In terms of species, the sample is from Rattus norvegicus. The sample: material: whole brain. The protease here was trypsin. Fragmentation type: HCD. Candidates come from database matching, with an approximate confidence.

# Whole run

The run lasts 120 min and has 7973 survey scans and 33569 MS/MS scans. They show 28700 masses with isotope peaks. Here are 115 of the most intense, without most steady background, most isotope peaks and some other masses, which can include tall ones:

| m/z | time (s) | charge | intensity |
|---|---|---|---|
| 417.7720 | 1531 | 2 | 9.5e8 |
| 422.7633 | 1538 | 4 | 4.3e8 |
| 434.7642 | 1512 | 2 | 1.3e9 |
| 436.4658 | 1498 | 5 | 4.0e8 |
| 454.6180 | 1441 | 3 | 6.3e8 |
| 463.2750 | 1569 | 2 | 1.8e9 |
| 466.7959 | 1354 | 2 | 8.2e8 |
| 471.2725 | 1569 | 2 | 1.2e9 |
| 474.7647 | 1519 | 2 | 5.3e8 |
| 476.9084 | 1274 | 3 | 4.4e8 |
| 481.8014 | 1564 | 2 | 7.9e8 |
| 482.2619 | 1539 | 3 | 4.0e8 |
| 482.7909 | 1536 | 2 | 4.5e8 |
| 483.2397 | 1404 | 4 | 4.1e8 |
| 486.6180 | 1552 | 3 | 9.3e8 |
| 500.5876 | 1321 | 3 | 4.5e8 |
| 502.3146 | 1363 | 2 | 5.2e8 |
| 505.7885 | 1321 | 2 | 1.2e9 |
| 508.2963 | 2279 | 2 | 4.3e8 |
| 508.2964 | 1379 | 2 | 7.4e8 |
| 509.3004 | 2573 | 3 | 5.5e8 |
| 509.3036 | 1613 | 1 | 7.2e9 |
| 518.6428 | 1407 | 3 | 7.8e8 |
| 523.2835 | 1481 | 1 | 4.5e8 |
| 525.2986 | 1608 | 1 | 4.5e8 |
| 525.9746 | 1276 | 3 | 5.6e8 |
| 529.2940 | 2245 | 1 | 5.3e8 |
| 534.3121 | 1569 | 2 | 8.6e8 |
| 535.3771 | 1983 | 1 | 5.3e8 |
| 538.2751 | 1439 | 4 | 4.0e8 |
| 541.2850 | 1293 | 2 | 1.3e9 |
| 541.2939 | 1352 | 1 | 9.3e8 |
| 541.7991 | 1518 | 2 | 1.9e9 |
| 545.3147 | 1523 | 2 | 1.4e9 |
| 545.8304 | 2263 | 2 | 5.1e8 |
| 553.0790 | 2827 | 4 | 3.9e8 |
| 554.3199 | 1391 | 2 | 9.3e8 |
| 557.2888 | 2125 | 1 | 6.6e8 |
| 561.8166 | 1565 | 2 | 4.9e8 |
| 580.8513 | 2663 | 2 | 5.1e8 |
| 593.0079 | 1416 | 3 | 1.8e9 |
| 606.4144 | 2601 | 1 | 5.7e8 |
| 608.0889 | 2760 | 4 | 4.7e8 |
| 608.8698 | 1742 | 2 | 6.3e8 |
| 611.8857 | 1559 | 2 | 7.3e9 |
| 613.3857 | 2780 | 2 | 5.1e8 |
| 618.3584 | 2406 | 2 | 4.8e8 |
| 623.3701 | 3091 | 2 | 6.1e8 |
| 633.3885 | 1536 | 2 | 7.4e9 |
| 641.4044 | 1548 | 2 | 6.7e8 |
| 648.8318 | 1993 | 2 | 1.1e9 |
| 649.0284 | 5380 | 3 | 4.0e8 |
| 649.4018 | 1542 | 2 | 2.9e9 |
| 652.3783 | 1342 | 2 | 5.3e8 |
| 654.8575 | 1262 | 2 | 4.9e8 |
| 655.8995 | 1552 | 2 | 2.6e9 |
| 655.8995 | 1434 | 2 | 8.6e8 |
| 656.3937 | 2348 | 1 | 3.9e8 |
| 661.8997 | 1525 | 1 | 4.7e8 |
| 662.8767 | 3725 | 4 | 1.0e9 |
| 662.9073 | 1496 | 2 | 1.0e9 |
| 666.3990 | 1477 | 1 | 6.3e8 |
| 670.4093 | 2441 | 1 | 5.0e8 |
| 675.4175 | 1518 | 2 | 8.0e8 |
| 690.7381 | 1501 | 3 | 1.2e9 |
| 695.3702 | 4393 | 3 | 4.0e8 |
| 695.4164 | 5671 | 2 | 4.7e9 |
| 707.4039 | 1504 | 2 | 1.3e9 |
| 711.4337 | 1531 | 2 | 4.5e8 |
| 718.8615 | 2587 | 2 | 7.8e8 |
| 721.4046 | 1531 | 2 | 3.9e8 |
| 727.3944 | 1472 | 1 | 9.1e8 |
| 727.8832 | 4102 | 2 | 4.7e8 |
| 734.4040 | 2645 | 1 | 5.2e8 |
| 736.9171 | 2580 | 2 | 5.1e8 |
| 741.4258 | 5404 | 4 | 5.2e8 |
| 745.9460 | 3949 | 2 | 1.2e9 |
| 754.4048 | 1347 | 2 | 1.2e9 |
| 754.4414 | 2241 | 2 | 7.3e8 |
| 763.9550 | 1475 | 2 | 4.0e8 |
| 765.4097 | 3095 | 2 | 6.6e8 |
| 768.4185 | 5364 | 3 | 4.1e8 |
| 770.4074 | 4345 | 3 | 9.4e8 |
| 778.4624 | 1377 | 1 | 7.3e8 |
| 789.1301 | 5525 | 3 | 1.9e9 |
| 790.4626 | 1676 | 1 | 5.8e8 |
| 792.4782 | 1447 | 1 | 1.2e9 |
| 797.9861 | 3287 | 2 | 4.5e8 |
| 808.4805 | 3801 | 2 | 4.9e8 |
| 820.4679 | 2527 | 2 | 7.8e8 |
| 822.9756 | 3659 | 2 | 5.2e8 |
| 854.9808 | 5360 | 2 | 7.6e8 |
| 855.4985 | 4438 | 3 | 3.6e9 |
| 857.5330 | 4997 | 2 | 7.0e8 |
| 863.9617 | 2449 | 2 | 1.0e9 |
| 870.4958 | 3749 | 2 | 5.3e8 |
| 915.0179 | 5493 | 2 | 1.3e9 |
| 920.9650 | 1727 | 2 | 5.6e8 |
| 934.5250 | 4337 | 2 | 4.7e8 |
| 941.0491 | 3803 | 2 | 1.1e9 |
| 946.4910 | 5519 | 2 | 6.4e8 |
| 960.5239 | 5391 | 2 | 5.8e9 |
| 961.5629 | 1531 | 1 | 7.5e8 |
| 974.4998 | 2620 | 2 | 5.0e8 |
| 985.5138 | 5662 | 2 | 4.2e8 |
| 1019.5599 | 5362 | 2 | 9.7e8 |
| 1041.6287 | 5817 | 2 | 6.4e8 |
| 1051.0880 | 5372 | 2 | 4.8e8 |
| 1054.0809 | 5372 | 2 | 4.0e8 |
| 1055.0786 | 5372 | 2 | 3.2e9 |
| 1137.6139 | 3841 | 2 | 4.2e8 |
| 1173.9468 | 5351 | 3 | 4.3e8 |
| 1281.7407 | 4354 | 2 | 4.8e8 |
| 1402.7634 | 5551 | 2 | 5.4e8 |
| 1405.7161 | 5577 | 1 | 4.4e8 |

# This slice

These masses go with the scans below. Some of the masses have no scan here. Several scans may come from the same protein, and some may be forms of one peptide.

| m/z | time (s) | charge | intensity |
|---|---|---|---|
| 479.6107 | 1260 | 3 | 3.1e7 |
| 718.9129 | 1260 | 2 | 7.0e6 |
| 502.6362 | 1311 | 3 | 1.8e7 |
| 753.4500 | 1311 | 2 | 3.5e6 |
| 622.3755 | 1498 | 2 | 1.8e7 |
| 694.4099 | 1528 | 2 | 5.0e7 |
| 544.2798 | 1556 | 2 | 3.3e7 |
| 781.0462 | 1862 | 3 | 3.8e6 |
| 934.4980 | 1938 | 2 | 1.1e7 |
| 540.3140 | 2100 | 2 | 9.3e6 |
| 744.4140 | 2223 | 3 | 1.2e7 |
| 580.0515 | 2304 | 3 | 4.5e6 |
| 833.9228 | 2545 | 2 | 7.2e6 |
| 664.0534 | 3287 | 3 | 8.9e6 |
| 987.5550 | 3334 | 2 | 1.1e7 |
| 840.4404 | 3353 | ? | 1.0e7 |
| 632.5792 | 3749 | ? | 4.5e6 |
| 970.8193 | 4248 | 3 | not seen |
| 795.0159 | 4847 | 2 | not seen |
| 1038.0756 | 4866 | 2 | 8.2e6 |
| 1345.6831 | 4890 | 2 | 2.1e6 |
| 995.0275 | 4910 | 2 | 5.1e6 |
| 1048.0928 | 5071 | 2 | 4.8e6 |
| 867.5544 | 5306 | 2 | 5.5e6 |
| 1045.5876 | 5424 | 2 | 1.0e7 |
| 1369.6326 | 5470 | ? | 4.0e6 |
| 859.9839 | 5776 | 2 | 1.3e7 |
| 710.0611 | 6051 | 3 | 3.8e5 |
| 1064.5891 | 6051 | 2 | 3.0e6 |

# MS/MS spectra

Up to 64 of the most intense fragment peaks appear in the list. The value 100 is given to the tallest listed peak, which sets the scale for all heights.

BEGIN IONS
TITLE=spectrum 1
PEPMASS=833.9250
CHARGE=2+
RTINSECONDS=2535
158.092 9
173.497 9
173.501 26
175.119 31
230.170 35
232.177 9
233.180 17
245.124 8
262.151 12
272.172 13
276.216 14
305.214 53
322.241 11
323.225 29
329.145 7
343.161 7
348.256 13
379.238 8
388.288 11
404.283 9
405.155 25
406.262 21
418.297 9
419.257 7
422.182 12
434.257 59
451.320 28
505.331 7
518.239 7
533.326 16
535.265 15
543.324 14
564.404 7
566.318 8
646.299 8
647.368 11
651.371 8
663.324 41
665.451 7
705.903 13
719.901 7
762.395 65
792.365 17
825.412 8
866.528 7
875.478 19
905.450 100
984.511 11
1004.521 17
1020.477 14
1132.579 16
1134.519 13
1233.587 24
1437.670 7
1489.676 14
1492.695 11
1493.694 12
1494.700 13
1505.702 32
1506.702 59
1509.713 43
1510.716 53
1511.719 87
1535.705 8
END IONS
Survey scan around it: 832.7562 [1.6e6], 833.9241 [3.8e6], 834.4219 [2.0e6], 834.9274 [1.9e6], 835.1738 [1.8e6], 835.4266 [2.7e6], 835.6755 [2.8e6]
Match: (tmtpro)-EVNDIEQIC(cam)SR
Chance of being right: 0.99
Protein: Xaa-Pro aminopeptidase 3 (Xpnpep3, B5DEQ3)
Interpreted peaks: y7 (905.45), b4 (762.40), b1 (434.26), cleaved tag (305.21), y5 (663.32), y1 (175.12), y3-17 (405.16), y10 (1233.59), a1 (406.26), b5 (875.48), b6 (1004.52), y6 (792.37), b2 (533.33), b7 (1132.58), y4 (535.27), y8 (1020.48), y9 (1134.52), y3 (422.18), y2 (262.15), b3 (647.37), y1-17 (158.09), precursor-17(2+) (825.41), y5-17 (646.30), y2-17 (245.12), a2 (505.33), internal VND (329.15), y4-17 (518.24), internal NDI (343.16)

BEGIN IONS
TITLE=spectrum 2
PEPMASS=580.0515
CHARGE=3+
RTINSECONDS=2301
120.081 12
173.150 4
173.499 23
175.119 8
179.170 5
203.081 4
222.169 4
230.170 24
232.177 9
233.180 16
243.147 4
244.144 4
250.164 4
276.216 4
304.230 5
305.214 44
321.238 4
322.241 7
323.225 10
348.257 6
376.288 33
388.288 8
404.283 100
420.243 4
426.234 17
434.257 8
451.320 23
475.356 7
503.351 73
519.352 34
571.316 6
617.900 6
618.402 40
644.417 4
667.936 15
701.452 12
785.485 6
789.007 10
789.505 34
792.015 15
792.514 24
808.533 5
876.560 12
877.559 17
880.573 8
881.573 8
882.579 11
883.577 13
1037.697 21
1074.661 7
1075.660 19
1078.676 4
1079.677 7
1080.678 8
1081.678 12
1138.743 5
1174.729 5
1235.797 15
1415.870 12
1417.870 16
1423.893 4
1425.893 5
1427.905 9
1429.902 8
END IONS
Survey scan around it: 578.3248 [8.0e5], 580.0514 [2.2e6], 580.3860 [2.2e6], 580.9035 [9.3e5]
Match: (tmtpro)-VVPTPGK(tmtpro)K(tmtpro)
Chance of being right: 0.99
Protein: Nucleolin (Ncl, P13383)
Interpreted peaks: b1 (404.28), b2 (503.35), cleaved tag (305.21), y6(2+) (618.40), y4(2+) (519.35), a1 (376.29), y1 (451.32), y4 (1037.70), y6 (1235.80), y7(2+) (667.94), b4 (701.45), a2 (475.36), internal PTPGK(tmtpro) (785.49), y5 (1138.74), b7(2+) (644.42)

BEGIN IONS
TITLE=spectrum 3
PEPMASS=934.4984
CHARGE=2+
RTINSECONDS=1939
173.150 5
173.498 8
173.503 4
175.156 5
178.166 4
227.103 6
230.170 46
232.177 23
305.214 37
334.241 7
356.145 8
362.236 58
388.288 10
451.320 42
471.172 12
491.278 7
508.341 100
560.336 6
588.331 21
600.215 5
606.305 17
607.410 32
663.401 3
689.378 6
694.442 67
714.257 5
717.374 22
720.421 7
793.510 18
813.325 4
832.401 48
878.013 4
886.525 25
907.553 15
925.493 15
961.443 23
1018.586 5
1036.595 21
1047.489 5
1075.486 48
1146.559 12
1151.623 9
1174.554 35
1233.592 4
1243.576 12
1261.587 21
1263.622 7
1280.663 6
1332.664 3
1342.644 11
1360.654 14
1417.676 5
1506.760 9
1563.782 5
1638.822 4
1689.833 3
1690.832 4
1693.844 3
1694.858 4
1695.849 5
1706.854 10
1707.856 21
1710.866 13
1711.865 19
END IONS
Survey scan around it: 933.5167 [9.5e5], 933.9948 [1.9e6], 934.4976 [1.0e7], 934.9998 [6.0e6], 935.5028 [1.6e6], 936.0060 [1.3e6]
Match: (tmtpro)-GPEEDENVSVGK(tmtpro)
Chance of being right: 0.99
Protein: Sodium- and chloride-dependent glycine transporter 2 (Slc6a5, P58295)
Interpreted peaks: y2 (508.34), y4 (694.44), b1 (362.24), b5 (832.40), b7 (1075.49), y1 (451.32), cleaved tag (305.21), b8 (1174.55), y3 (607.41), b6 (961.44), b4 (717.37), b3 (588.33), b9 (1261.59), y7 (1036.60), y5 (793.51), y6 (907.55), precursor-18(2+) (925.49), b10 (1360.65), a8 (1146.56), b9-18 (1243.58), internal PEED (471.17), b10-18 (1342.64), y8 (1151.62), y11 (1506.76), internal PEE (356.15), a1 (334.24), a3 (560.34), y9 (1280.66), a4 (689.38), internal PE (227.10), a7 (1047.49), internal PEEDE (600.22), internal PEEDEN (714.26), b11 (1417.68), y7-18 (1018.59), a9 (1233.59), a10 (1332.66)

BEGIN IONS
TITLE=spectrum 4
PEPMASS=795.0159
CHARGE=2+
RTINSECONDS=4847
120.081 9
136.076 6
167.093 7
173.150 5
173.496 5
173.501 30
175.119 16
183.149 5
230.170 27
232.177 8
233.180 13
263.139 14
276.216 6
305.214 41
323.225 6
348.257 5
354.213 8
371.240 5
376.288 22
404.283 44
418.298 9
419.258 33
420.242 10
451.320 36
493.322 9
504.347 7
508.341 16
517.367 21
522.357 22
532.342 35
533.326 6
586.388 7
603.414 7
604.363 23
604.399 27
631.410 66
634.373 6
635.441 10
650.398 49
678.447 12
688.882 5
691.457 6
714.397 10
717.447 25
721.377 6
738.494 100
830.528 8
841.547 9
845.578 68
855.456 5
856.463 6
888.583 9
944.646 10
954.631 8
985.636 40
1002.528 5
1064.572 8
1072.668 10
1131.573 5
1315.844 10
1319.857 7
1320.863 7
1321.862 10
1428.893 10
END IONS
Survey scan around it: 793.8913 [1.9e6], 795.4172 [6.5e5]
Match: (tmtpro)-VISPPLGLGK(tmtpro)
Chance of being right: 0.99
Protein: Voltage-dependent P/Q-type calcium channel subunit alpha-1A (Cacna1a, P54282)
Interpreted peaks: b1 (404.28), cleaved tag (305.21), y7 (985.64), y1 (451.32), b3 (604.40), a1 (376.29), b2 (517.37), y2 (508.34), y4 (678.45), y8 (1072.67), y6 (888.58), y7(2+) (493.32), b3-18 (586.39), y3-18 (603.41)

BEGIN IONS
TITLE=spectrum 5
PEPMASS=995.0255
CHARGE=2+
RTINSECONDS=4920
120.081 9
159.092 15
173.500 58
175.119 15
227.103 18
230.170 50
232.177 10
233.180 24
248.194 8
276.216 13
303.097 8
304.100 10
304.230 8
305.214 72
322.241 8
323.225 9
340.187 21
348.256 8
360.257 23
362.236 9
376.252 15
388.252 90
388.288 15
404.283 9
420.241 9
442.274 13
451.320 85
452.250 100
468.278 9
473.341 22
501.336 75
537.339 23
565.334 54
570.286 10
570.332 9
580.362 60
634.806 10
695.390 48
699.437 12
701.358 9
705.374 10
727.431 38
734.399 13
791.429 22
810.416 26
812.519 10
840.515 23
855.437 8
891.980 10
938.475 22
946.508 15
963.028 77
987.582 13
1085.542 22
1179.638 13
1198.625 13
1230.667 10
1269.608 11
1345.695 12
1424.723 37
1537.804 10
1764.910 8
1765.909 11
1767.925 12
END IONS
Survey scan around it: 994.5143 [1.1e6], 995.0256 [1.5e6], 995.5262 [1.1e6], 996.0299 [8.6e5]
Match: (tmtpro)-M(ox)LPELFQDDEK(tmtpro)
Chance of being right: 0.99
Protein: Unconventional myosin-Va (Myo5a, Q9QYF3)
Interpreted peaks: b1 (452.25), y1 (451.32), precursor-64(2+) (963.03), b2-64 (501.34), cleaved tag (305.21), y2 (580.36), b2 (565.33), y3 (695.39), b4-64 (727.43), y9 (1424.72), y4 (810.42), a2 (537.34), b5-64 (840.52), y6 (1085.54), y5 (938.48), b4 (791.43), internal LPE (340.19), y7 (1198.63), b6-64 (987.58), b7 (1179.64), b9-64 (1345.70), b8-64 (1230.67), y10 (1537.80), imm. F (120.08)

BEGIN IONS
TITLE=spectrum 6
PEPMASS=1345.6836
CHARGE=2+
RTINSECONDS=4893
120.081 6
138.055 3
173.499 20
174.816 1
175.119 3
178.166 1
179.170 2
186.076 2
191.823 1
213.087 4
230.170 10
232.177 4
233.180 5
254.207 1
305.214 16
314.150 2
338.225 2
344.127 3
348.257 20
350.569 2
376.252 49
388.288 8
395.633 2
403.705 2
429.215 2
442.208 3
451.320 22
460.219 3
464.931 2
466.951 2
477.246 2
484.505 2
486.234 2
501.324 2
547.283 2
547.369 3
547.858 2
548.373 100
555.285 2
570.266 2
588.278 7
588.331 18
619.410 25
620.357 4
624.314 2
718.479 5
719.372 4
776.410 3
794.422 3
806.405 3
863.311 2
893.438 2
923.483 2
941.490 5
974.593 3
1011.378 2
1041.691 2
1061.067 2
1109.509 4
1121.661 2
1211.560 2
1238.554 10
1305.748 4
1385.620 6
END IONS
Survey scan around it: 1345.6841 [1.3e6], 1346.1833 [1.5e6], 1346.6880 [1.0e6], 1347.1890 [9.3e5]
Match: (tmtpro)-APDMSSSEEFPSFGAQVAPK(tmtpro)
Chance of being right: 0.99
Protein: a variant or close relative of Vigilin (Hdlbp, Q9Z1A6)
Interpreted peaks: y2 (548.37), b1 (376.25), y3 (619.41), y1 (451.32), a1 (348.26), b3 (588.33), cleaved tag (305.21), b9 (1238.55), internal PSFGAQ (588.28), imm. F (120.08), b10 (1385.62), y4 (718.48), b4 (719.37), y10 (1305.75), internal PD (213.09), b8 (1109.51), b5 (806.41), y7 (974.59), internal PDM (344.13), internal PSFGA (460.22), b6 (893.44), y8 (1121.66)

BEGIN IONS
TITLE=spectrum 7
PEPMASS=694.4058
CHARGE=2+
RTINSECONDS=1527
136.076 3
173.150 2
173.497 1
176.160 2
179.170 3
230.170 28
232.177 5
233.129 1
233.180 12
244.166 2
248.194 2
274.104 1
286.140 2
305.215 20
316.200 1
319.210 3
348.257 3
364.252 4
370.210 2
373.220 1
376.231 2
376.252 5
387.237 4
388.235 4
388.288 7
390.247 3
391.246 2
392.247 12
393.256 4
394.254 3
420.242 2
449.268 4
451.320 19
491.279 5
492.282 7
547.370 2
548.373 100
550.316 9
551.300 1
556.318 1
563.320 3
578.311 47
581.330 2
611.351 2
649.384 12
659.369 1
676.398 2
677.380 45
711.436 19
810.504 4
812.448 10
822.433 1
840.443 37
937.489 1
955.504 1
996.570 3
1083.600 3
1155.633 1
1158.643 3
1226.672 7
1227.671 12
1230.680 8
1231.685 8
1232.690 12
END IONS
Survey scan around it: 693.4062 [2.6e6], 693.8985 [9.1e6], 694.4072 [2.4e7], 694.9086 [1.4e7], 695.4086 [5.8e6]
Match: (tmtpro)-SGEVYPK(tmtpro)
Chance of being right: 0.99
Protein: Galactose mutarotase (Galm, Q66HG4)
Interpreted peaks: y2 (548.37), b3 (578.31), b4 (677.38), b5 (840.44), cleaved tag (305.22), y3 (711.44), y1 (451.32), b1 (392.25), a4 (649.38), a5 (812.45), a3 (550.32), b2 (449.27), a1 (364.25), y4 (810.50), y6 (996.57), imm. Y (136.08), internal GEV (286.14), b5-18 (822.43), b6 (937.49), b4-18 (659.37)

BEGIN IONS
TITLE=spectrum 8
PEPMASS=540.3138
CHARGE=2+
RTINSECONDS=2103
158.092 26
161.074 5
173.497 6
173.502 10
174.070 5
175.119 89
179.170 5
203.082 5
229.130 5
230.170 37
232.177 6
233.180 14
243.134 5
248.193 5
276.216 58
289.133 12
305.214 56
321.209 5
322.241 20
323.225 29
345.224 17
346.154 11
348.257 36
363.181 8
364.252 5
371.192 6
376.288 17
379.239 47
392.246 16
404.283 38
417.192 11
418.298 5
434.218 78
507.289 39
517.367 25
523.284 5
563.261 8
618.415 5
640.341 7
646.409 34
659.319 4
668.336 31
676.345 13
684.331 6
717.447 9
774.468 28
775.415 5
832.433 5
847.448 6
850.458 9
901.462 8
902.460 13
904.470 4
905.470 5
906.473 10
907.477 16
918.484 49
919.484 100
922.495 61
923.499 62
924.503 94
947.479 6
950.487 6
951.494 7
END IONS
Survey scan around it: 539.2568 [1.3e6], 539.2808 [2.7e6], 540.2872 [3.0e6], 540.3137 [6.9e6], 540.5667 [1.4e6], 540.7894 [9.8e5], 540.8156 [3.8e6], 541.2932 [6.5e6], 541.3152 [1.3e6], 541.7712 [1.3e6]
Match: (tmtpro)-VLEAGMR
Chance of being right: 0.99
Protein: Protein deacetylase HDAC6 (Hdac6, A0A8I6GM68)
Interpreted peaks: y1 (175.12), y4 (434.22), cleaved tag (305.21), b1 (404.28), b3 (646.41), b5 (774.47), y1-17 (158.09), b2 (517.37), a1 (376.29), y6 (676.35), y2-17 (289.13), y4-17 (417.19), y3-17 (346.15), b4 (717.45), y5 (563.26), y3 (363.18), internal LEAG (371.19), a3 (618.42), y6-17 (659.32)

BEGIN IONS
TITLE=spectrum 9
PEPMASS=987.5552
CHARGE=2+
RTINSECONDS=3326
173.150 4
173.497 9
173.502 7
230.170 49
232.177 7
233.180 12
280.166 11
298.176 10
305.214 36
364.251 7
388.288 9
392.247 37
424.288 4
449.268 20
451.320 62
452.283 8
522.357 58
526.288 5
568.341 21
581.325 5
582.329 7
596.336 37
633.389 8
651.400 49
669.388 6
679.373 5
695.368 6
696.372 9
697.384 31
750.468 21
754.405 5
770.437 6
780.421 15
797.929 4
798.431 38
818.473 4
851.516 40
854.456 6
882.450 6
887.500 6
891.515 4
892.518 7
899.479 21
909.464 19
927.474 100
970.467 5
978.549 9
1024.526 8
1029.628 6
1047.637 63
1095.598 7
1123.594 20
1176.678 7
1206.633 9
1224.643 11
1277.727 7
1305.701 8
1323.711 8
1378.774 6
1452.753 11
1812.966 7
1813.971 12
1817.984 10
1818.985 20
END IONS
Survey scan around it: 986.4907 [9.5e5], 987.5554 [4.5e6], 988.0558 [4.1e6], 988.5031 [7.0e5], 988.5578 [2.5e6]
Match: (tmtpro)-SGFTTEPVTVEAK(tmtpro)
Chance of being right: 0.99
Protein: Igh-6 protein (Igh-6, Q569B3)
Interpreted peaks: b6 (927.47), y7 (1047.64), y1 (451.32), y2 (522.36), y3 (651.40), y5 (851.52), b5 (798.43), b3 (596.34), b1 (392.25), cleaved tag (305.21), b4 (697.38), a3 (568.34), a6 (899.48), y4 (750.47), b2 (449.27), b8 (1123.59), b6-18 (909.46), b5-18 (780.42), internal PVT-18 (280.17), b9 (1224.64), b11 (1452.75), internal PVT (298.18), precursor-18(2+) (978.55), b9-18 (1206.63), b7 (1024.53), b10-18 (1305.70), b10 (1323.71), y3-18 (633.39), a1 (364.25), a8 (1095.60), y9 (1277.73), y8 (1176.68), y10 (1378.77), a5 (770.44), y7-18 (1029.63), a4 (669.39), internal PVTVE (526.29), b4-18 (679.37)

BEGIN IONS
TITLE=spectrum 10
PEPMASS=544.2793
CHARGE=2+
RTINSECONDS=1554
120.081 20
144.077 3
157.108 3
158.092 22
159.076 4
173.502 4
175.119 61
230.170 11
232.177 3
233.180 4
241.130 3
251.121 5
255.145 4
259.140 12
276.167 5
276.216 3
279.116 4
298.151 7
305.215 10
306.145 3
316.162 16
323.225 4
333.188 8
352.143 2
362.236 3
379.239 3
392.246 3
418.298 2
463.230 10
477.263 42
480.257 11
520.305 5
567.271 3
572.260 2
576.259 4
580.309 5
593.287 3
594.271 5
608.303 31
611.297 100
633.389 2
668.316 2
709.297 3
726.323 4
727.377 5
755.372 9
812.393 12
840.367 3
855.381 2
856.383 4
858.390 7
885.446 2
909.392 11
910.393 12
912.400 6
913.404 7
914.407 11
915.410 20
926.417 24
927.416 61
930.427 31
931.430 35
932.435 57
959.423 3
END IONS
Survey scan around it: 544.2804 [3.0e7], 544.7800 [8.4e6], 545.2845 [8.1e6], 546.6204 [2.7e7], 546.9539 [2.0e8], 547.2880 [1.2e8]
Match: (tmtpro)-GDMFGTR
Chance of being right: 0.99
Protein: 55 kDa erythrocyte membrane protein (Mpp1, Q6F6B2)
Interpreted peaks: y5 (611.30), y1 (175.12), b2 (477.26), b3 (608.30), y1-17 (158.09), imm. F (120.08), y3-17 (316.16), b5 (812.39), y2-17 (259.14), y4 (480.26), cleaved tag (305.22), y4-17 (463.23), b4 (755.37), y3 (333.19), a4 (727.38), internal MF-28 (251.12), a3 (580.31), y5-17 (594.27), y2 (276.17), y6 (726.32), internal GT (159.08), internal MF (279.12), y1-18 (157.11), y6-17 (709.30), b1 (362.24), y5-18 (593.29), internal FGT (306.15)

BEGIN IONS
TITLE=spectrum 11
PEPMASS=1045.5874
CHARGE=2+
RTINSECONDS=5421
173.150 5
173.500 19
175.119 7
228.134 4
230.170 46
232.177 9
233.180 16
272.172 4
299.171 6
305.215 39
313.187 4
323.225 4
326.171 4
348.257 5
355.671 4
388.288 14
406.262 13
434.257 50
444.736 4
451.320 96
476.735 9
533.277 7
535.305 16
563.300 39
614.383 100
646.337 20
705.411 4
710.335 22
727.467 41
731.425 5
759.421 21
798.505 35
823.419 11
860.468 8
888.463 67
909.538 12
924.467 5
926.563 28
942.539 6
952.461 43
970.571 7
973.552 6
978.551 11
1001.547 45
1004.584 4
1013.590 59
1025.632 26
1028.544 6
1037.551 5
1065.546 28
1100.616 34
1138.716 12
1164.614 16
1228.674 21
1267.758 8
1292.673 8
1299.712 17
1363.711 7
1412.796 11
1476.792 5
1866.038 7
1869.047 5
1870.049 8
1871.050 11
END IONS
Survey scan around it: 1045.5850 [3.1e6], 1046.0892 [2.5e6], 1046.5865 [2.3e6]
Match: (tmtpro)-EEM(ox)LEIVQAIYK(tmtpro)
Chance of being right: 0.99
Protein: Neuron-specific calcium-binding protein hippocalcin (Hpca, P84076)
Interpreted peaks: y2 (614.38), y1 (451.32), b5-64 (888.46), precursor-64(2+) (1013.59), b1 (434.26), b6-64 (1001.55), b5 (952.46), y3 (727.47), b2 (563.30), cleaved tag (305.22), y4 (798.51), b7-64 (1100.62), b6 (1065.55), y5 (926.56), y6 (1025.63), b3 (710.34), b4-64 (759.42), b8-64 (1228.67), b3-64 (646.34), b9-64 (1299.71), b7 (1164.61), a2 (535.31), a1 (406.26), y5-17 (909.54), y7 (1138.72), b4 (823.42), b10-64 (1412.80), b8 (1292.67), y8 (1267.76), b9 (1363.71), internal VQA (299.17), a6 (1037.55), b10 (1476.79), a5 (924.47), internal VQ (228.13), internal QAI (313.19)

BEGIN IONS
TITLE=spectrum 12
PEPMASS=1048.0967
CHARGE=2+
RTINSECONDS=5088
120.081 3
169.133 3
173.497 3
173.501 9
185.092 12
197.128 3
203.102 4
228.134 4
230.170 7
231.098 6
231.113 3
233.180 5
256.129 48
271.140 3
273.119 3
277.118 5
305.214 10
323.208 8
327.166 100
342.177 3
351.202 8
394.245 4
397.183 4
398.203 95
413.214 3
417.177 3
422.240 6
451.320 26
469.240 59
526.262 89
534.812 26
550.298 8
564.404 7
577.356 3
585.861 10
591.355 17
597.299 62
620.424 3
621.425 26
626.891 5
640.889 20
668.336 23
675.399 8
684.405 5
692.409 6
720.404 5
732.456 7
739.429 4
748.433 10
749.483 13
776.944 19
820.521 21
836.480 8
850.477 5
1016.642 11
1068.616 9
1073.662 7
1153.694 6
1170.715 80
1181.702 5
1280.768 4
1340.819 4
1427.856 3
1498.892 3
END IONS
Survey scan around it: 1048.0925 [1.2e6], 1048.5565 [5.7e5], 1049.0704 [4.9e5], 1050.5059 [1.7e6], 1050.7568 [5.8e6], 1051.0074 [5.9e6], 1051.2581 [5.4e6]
Match: (ac)-AAAAAAGAASGLPGPVAQGLK(tmtpro)
Chance of being right: 0.99
Protein: Importin 9 (Ipo9, D4A857)
Interpreted peaks: b4 (327.17), b5 (398.20), b7 (526.26), y9 (1170.72), b8 (597.30), b6 (469.24), b3 (256.13), y1 (451.32), y3 (621.43), b9 (668.34), y5 (820.52), y4 (749.48), b2 (185.09), y7 (1016.64), cleaved tag (305.21), internal PGPV (351.20), internal PGPVAQ (550.30), y8 (1073.66), y2 (564.40), y4-17 (732.46), y9-17 (1153.69), internal PGPVA (422.24), y11 (1340.82), a3 (228.13), y12 (1427.86), internal AAAG (271.14), internal PV-28 (169.13), internal PV (197.13), y13 (1498.89)

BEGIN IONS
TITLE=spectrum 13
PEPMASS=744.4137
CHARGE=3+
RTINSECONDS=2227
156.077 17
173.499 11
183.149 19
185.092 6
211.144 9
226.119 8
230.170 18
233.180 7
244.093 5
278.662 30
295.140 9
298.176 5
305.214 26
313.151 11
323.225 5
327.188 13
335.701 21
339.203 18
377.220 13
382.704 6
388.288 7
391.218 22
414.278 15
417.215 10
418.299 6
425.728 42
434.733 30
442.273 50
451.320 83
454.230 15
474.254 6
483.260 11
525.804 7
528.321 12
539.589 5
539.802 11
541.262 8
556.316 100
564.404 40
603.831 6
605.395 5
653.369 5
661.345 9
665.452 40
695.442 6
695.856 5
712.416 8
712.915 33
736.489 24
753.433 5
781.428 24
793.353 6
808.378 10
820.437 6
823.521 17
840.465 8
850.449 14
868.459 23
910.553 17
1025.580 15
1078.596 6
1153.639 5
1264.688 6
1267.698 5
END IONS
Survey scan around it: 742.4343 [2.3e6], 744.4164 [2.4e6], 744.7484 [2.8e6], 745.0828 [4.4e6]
Match: (tmtpro)-HNPQSPLQDSSATLK(tmtpro)
Chance of being right: 0.99
Protein: Protein deacetylase HDAC6 (Hdac6, A0A8I6GM68)
Interpreted peaks: b2 (556.32), y1 (451.32), b1 (442.27), b5-18(2+) (425.73), y2 (564.40), y3 (665.45), b2(2+) (278.66), b5(2+) (434.73), cleaved tag (305.21), y4 (736.49), b4 (781.43), b5 (868.46), b4(2+) (391.22), internal PL-28 (183.15), internal PLQ (339.20), y6 (910.55), y5 (823.52), internal PLQD (454.23), y7 (1025.58), a1 (414.28), b5-18 (850.45), b3(2+) (327.19), a2 (528.32), b6(2+) (483.26), b7(2+) (539.80), internal PQS (313.15), b9(2+) (661.35), internal PL (211.14), internal PQS-18 (295.14), internal PLQDS (541.26), internal PQ (226.12), a5 (840.47), b7 (1078.60), internal SP (185.09), b8(2+) (603.83), b6-18(2+) (474.25), b4-17(2+) (382.70), a4 (753.43), internal QD (244.09), y8 (1153.64), internal SPL (298.18), b10-18(2+) (695.86), b3 (653.37)

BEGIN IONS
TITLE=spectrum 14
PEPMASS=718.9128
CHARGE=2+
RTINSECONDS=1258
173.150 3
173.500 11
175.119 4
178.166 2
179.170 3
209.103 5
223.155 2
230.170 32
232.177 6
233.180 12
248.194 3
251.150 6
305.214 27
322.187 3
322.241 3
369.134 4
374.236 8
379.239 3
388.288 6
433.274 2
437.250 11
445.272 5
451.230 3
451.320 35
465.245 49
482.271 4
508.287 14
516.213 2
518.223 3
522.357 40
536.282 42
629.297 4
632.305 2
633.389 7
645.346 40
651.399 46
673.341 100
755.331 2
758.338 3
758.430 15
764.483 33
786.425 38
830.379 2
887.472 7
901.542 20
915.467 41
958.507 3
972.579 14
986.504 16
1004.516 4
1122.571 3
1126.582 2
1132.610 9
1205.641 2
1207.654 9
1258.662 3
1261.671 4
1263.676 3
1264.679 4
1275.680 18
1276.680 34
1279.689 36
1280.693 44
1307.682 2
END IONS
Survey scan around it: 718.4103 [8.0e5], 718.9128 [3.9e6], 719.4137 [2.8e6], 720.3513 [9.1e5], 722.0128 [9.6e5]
Match: (tmtpro)-C(cam)AHIEAK(tmtpro)
Chance of being right: 0.99
Protein: Nucleosome assembly protein 1-like 4 (Nap1l4, Q5U2Z3)
Interpreted peaks: b3 (673.34), b1 (465.25), y3 (651.40), b2 (536.28), b5 (915.47), y2 (522.36), a3 (645.35), b4 (786.43), y1 (451.32), y4 (764.48), cleaved tag (305.21), y5 (901.54), b6 (986.50), a4 (758.43), a2 (508.29), y6 (972.58), a1 (437.25), y4-17(2+) (374.24), y3-18 (633.39), a5 (887.47), internal HI (251.15), internal AH (209.10), internal AHI (322.19), internal AHIE (451.23), a6 (958.51), internal HI-28 (223.16)

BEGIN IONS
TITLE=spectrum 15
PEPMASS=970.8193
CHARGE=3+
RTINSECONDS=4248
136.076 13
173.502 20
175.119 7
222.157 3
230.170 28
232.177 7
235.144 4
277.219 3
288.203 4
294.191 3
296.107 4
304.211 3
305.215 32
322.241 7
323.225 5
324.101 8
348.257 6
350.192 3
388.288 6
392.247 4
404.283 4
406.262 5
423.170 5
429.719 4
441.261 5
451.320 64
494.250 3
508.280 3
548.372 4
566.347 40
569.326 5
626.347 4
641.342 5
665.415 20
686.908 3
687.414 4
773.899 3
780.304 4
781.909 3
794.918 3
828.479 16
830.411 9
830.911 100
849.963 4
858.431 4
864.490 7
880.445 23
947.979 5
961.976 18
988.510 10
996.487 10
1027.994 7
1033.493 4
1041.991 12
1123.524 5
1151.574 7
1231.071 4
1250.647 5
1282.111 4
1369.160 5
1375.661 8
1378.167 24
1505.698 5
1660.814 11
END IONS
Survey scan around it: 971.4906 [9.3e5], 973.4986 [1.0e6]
Match: (tmtpro)-TYGVRPSSETYDVYC(cam)YVDK(tmtpro)
Chance of being right: 0.99
Protein: Aggrecan core protein (Acan, P07897)
Interpreted peaks: b12(2+) (830.91), y1 (451.32), y2 (566.35), cleaved tag (305.22), b13(2+) (880.45), y3 (665.42), b14(2+) (961.98), y4 (828.48), imm. Y (136.08), b15(2+) (1041.99), b12 (1660.81), y5 (988.51), internal YC(cam) (324.10), b5-17 (864.49), y6 (1151.57), b2 (569.33), b9(2+) (641.34), b1 (406.26), b5(2+) (441.26), b16(2+) (1123.52), internal VYC(cam) (423.17), y7 (1250.65), internal YC(cam)-28 (296.11), b3 (626.35)

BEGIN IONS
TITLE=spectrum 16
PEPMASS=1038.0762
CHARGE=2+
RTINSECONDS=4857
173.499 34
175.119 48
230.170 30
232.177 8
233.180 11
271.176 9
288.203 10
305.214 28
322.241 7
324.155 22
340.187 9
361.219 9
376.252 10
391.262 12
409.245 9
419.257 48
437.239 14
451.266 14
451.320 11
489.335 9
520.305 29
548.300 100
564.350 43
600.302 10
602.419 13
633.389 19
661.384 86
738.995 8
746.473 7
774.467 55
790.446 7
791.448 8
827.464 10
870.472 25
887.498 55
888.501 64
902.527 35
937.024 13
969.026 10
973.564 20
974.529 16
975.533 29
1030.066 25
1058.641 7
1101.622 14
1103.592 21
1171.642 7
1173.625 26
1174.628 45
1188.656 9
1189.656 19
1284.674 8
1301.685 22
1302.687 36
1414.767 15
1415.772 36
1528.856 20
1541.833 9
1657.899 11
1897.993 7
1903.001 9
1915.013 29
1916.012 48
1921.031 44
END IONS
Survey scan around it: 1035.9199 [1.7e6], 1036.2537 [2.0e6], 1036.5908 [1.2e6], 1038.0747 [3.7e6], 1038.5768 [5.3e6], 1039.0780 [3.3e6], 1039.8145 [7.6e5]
Match: (tmtpro)-NELLQAQSPPELYLR
Chance of being right: 0.99
Protein: BAG family molecular chaperone regulator 5 (Bag5, Q5QJC9)
Interpreted peaks: b2 (548.30), b3 (661.38), b4 (774.47), y7 (887.50), y1 (175.12), b1 (419.26), y4 (564.35), b5 (902.53), a2 (520.31), cleaved tag (305.21), y10 (1173.63), y7-17 (870.47), internal PPE (324.16), y11 (1301.69), b6 (973.56), a3 (633.39), y8 (974.53), y12 (1414.77), y3 (451.27), internal PPEL (437.24), b7 (1101.62), a1 (391.26), y2 (288.20), internal PPELY (600.30), y2-17 (271.18), internal PEL (340.19), b8 (1188.66), a4 (746.47), y6 (790.45)

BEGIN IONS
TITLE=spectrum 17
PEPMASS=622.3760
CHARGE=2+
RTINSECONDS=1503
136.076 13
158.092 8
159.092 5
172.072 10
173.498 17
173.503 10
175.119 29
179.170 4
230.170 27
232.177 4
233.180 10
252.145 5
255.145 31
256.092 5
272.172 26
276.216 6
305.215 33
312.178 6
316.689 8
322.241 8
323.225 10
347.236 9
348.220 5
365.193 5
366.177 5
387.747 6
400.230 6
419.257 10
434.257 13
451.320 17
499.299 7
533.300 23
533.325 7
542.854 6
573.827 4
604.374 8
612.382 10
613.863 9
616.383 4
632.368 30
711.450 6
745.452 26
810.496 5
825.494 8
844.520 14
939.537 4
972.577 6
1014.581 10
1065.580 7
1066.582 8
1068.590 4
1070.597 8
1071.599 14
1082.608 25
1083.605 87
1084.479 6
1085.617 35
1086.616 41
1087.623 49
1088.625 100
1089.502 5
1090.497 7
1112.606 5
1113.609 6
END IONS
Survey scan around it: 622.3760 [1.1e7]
Match: (tmtpro)-NNVLVQPR
Chance of being right: 0.99
Protein: Small G protein signaling modulator 1 (Sgsm1, A0A8I6A6E1)
Interpreted peaks: cleaved tag (305.22), y2-17 (255.15), b3 (632.37), y1 (175.12), y2 (272.17), b4 (745.45), b2 (533.30), b5 (844.52), b1 (419.26), y5 (612.38), precursor-17(2+) (613.86), y1-17 (158.09), a3 (604.37), y7 (825.49), y4 (499.30), y3 (400.23), b6 (972.58), y6 (711.45)

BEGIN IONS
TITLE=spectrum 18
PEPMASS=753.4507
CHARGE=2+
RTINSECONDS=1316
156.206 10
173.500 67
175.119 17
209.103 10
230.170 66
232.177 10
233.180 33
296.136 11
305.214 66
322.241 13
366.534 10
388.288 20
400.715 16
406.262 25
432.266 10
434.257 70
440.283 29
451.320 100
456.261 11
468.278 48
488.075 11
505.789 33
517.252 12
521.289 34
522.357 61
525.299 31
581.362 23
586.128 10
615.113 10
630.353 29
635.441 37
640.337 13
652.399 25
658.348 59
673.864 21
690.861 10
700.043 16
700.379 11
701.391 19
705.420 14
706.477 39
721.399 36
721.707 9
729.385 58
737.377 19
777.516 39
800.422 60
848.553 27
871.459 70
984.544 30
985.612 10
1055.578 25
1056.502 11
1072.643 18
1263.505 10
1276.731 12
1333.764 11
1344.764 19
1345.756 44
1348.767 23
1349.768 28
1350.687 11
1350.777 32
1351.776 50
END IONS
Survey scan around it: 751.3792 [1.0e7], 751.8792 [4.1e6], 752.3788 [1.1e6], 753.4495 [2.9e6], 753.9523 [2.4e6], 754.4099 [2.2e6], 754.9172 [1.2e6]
Match: (tmtpro)-ESHAAALAK(tmtpro)
Chance of being right: 0.99
Protein: Small G protein signaling modulator 1 (Sgsm1, A0A8I6A6E1)
Interpreted peaks: y1 (451.32), b6 (871.46), b1 (434.26), cleaved tag (305.21), y2 (522.36), b5 (800.42), b3 (658.35), b4 (729.39), y5 (777.52), y4 (706.48), y3 (635.44), b2 (521.29), b7 (984.54), a3 (630.35), y6 (848.55), b8 (1055.58), a1 (406.26), a4 (701.39), y8 (1072.64), b5(2+) (400.72), b3-18 (640.34), internal SHA (296.14), y7 (985.61), internal HA (209.10)

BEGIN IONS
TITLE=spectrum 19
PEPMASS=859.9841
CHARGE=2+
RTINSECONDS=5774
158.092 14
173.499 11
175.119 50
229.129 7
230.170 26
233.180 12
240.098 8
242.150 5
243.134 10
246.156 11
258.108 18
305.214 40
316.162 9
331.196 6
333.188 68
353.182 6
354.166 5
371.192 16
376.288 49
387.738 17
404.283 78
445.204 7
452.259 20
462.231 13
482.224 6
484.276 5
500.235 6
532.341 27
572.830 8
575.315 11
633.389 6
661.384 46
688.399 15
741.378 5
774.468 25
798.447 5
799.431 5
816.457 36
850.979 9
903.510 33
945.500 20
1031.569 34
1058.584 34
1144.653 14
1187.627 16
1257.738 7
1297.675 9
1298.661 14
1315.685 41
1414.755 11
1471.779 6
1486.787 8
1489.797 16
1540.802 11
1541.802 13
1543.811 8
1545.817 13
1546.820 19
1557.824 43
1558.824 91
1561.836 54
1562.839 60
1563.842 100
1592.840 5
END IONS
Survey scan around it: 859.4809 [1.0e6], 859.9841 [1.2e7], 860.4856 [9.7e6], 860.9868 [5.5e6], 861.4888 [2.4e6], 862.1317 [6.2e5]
Match: (tmtpro)-VQELEQLIESAR
Chance of being right: 0.99
Protein: Small G protein signaling modulator 1 (Sgsm1, A0A8I6A6E1)
Interpreted peaks: b1 (404.28), y3 (333.19), y1 (175.12), a1 (376.29), b3 (661.38), y11 (1315.69), cleaved tag (305.21), y7 (816.46), y9 (1058.58), b6 (1031.57), b5 (903.51), b2 (532.34), b4 (774.47), y8 (945.50), internal QE (258.11), internal QEL (371.19), y10 (1187.63), y6 (688.40), b7 (1144.65), y11-17 (1298.66), y1-17 (158.09), y4 (462.23), y2 (246.16), y5 (575.32), internal EL (243.13), y3-17 (316.16), precursor-18(2+) (850.98), y11-18 (1297.68), internal QE-18 (240.10), y2-17 (229.13), y4-17 (445.20), b8 (1257.74), internal QELE (500.24), internal QEL-18 (353.18), a3 (633.39), y7-17 (799.43), y7-18 (798.45), internal QL (242.15), internal LEQL (484.28)

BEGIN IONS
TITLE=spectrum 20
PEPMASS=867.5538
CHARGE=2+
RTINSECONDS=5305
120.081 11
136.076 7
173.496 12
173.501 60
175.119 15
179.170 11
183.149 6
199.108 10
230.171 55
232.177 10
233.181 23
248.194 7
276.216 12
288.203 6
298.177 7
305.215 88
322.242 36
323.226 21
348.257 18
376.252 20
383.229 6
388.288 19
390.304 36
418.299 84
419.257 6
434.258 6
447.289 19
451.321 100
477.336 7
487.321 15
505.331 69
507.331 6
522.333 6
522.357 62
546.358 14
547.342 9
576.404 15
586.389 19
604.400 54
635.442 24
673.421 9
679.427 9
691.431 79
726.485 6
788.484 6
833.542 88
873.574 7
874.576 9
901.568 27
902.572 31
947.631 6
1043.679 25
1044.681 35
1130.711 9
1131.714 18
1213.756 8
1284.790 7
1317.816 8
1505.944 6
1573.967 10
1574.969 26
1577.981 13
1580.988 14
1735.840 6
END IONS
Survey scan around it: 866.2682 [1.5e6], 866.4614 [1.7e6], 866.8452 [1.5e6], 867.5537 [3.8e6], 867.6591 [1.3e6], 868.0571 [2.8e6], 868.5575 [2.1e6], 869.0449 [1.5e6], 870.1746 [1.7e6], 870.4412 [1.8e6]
Match: (tmtpro)-LSVSPLPTLAK(tmtpro)
Chance of being right: 0.99
Protein: Plexin-B2 (Plxnb2, A6K7K6)
Interpreted peaks: y1 (451.32), y5 (833.54), cleaved tag (305.22), b1 (418.30), b4 (691.43), b2 (505.33), y2 (522.36), b3 (604.40), a1 (390.30), b6 M+1 (902.57), b6 (901.57), y7 (1043.68), y3 (635.44), b3-18 (586.39), b2-18 (487.32), a3 (576.40), internal PT (199.11), b4-18 (673.42), y8 (1130.71), a6 (873.57), a2 (477.34), internal SPL (298.18), internal PTLA (383.23), b5 (788.48)

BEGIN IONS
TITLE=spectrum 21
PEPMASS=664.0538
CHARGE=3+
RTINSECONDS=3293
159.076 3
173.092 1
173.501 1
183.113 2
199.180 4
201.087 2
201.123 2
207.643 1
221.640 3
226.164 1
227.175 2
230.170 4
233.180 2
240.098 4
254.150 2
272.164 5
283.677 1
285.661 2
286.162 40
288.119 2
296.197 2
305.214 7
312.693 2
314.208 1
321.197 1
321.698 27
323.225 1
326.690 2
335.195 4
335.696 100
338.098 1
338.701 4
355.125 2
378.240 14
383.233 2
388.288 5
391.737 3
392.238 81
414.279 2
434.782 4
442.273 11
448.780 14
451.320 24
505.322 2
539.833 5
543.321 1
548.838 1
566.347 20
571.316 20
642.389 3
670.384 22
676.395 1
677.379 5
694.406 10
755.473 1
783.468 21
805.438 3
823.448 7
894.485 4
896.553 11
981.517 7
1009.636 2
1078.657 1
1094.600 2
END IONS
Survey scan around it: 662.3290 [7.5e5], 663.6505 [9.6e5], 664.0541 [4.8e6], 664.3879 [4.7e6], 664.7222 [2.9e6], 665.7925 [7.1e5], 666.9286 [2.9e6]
Match: (tmtpro)-HEVLLISAEQDK(tmtpro)
Chance of being right: 0.99
Protein: Vigilin (Hdlbp, Q9Z1A6)
Interpreted peaks: b3(2+) (335.70), b4(2+) (392.24), b2(2+) (286.16), y1 (451.32), b3 (670.38), b4 (783.47), b2 (571.32), y2 (566.35), b5(2+) (448.78), b5 (896.55), b1 (442.27), y3 (694.41), cleaved tag (305.21), y6 (981.52), y4 (823.45), y3-17 (677.38), b7-18(2+) (539.83), y3-18(2+) (338.70), y5 (894.49), internal LL-28 (199.18), b1(2+) (221.64), y4-18 (805.44), internal SA (159.08), a3 (642.39), internal IS-18 (183.11), a1 (414.28), internal LIS-18 (296.20), internal IS (201.12), internal LL (227.18), b3-18(2+) (326.69), b6 (1009.64), b4-18(2+) (383.23), b6(2+) (505.32), internal AE (201.09), internal SAE (288.12), y7 (1094.60), a4 (755.47), a2 (543.32), y3-18 (676.40), y2(2+) (283.68), internal AE-28 (173.09), y1(2+) (226.16), internal LIS (314.21), b7(2+) (548.84), b7-18 (1078.66)

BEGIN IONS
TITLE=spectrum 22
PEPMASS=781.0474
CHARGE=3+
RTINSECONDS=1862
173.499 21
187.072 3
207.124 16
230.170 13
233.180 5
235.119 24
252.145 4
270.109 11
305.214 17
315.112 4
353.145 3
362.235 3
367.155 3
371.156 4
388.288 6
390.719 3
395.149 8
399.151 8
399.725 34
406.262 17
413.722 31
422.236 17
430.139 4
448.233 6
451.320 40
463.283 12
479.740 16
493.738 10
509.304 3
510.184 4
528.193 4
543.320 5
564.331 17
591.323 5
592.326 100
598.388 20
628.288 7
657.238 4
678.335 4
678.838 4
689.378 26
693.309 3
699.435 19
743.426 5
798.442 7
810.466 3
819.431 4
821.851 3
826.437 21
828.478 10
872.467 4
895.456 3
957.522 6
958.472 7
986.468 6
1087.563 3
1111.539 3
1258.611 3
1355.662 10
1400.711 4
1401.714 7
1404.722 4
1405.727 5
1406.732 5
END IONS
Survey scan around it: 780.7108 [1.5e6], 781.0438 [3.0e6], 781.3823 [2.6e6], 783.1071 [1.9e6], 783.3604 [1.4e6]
Match: (tmtpro)-TGEPHC(cam)PGDEEETFK(tmtpro)
Chance of being right: 0.99
Protein: Carboxypeptidase D (Cpd, Q9JHW1)
Interpreted peaks: b3 (592.33), y1 (451.32), b5(2+) (413.72), b4 (689.38), internal PH (235.12), b5 (826.44), y2 (598.39), y3 (699.44), b1 (406.26), cleaved tag (305.21), a3 (564.33), internal PH-28 (207.12), b2 (463.28), internal PGD (270.11), y9 (1355.66), b6(2+) (493.74), y4 (828.48), internal PHC(cam) (395.15), internal PGDE (399.15), a6 (958.47), a5 (798.44), b9(2+) (628.29), y5 (957.52), b6 (986.47), y9(2+) M+1 (678.84), internal C(cam)PGD (430.14), internal C(cam)PG (315.11), internal PGDEE (528.19), y9(2+) (678.34), internal PGDEEE (657.24), y4-18 (810.47), y8 (1258.61), internal GE (187.07), b12(2+) (821.85)

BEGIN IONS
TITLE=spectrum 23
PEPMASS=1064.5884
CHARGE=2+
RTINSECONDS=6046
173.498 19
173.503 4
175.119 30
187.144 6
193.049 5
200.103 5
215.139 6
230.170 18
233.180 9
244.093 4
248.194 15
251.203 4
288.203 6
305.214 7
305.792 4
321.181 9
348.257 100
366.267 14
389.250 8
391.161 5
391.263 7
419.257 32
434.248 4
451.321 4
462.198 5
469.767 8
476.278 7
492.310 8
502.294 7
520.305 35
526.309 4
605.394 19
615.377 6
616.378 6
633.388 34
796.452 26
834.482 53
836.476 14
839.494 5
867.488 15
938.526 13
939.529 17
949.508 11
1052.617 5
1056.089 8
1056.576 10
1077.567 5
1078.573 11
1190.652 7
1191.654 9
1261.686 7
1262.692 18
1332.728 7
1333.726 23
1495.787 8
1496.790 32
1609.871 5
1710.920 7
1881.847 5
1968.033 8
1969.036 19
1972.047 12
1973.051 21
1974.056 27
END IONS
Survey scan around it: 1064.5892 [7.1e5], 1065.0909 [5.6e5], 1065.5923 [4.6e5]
Match: (tmtpro)-NTIYAALQDFAQVTLR
Chance of being right: 0.99
Protein: Cytoplasmic FMR1-interacting protein (Cyfip2, A0A0G2JT63)
Interpreted peaks: y7 (834.48), b2 (520.31), b3 (633.39), b1 (419.26), y1 (175.12), b4 (796.45), a3 (605.39), b5 (867.49), b6 (938.53), y8 (949.51), y10 M+1 (1191.65), y13 (1495.79), a2 (492.31), y3 (389.25), y10 (1190.65), cleaved tag (305.21), a1 (391.26), y12 (1332.73), b2-18 (502.29), y11 (1261.69), internal TI-28 (187.14), y5 (616.38), internal TI (215.14), b3-18 (615.38), y2 (288.20), y9 (1077.57), a5 (839.49), internal AQ (200.10), internal QDFA (462.20), internal QDF (391.16), internal QD (244.09)

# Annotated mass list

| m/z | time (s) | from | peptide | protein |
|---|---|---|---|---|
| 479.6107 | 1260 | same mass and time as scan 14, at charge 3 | (tmtpro)-C(cam)AHIEAK(tmtpro) | Nap1l4 |
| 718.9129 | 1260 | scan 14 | (tmtpro)-C(cam)AHIEAK(tmtpro) | Nap1l4 |
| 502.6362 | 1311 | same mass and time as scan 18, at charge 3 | (tmtpro)-ESHAAALAK(tmtpro) | Sgsm1 |
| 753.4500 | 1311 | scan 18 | (tmtpro)-ESHAAALAK(tmtpro) | Sgsm1 |
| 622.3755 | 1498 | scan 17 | (tmtpro)-NNVLVQPR | Sgsm1 |
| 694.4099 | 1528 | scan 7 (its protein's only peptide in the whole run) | (tmtpro)-SGEVYPK(tmtpro) | Galm (rests on one peptide) |
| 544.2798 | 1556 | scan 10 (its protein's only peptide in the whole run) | (tmtpro)-GDMFGTR | Mpp1 (rests on one peptide) |
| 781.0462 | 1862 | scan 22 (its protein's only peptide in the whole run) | (tmtpro)-TGEPHC(cam)PGDEEETFK(tmtpro) | Cpd (rests on one peptide) |
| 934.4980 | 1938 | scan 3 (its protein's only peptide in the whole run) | (tmtpro)-GPEEDENVSVGK(tmtpro) | Slc6a5 (rests on one peptide) |
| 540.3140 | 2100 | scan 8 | (tmtpro)-VLEAGMR | Hdac6 |
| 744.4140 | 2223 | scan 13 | (tmtpro)-HNPQSPLQDSSATLK(tmtpro) | Hdac6 |
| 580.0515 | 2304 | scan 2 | (tmtpro)-VVPTPGK(tmtpro)K(tmtpro) | Ncl |
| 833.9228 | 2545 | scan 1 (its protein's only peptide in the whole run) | (tmtpro)-EVNDIEQIC(cam)SR | Xpnpep3 (rests on one peptide) |
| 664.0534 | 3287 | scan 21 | (tmtpro)-HEVLLISAEQDK(tmtpro) | Hdlbp |
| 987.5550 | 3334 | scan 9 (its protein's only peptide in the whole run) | (tmtpro)-SGFTTEPVTVEAK(tmtpro) | Igh-6 (rests on one peptide) |
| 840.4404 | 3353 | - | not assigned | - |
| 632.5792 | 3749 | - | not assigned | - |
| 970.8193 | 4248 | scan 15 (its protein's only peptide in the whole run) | (tmtpro)-TYGVRPSSETYDVYC(cam)YVDK(tmtpro) | Acan (rests on one peptide) |
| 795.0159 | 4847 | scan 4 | (tmtpro)-VISPPLGLGK(tmtpro) | Cacna1a |
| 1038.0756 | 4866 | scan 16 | (tmtpro)-NELLQAQSPPELYLR | Bag5 |
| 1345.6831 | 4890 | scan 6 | (tmtpro)-APDMSSSEEFPSFGAQVAPK(tmtpro) | a variant or close relative of Hdlbp |
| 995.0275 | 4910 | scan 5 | (tmtpro)-M(ox)LPELFQDDEK(tmtpro) | Myo5a |
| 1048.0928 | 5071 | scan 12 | (ac)-AAAAAAGAASGLPGPVAQGLK(tmtpro) | Ipo9 |
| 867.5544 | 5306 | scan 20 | (tmtpro)-LSVSPLPTLAK(tmtpro) | Plxnb2 |
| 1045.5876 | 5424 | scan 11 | (tmtpro)-EEM(ox)LEIVQAIYK(tmtpro) | Hpca |
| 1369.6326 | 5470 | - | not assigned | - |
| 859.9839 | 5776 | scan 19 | (tmtpro)-VQELEQLIESAR | Sgsm1 |
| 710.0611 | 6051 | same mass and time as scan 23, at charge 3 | (tmtpro)-NTIYAALQDFAQVTLR | Cyfip2 |
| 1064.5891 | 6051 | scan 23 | (tmtpro)-NTIYAALQDFAQVTLR | Cyfip2 |

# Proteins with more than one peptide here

- Scans 6 and 21: 2 peptides of Vigilin (Hdlbp, Q9Z1A6) or of its close relatives.
- Scans 8 and 13: 2 peptides of Protein deacetylase HDAC6 (Hdac6, A0A8I6GM68). These scans cover residues 17-31 and 904-910 of its 1183 residues.
- Scans 17, 18 and 19: 3 peptides of Small G protein signaling modulator 1 (Sgsm1, A0A8I6A6E1). These scans cover residues 91-102, 261-268 and 674-682 of its 1148 residues.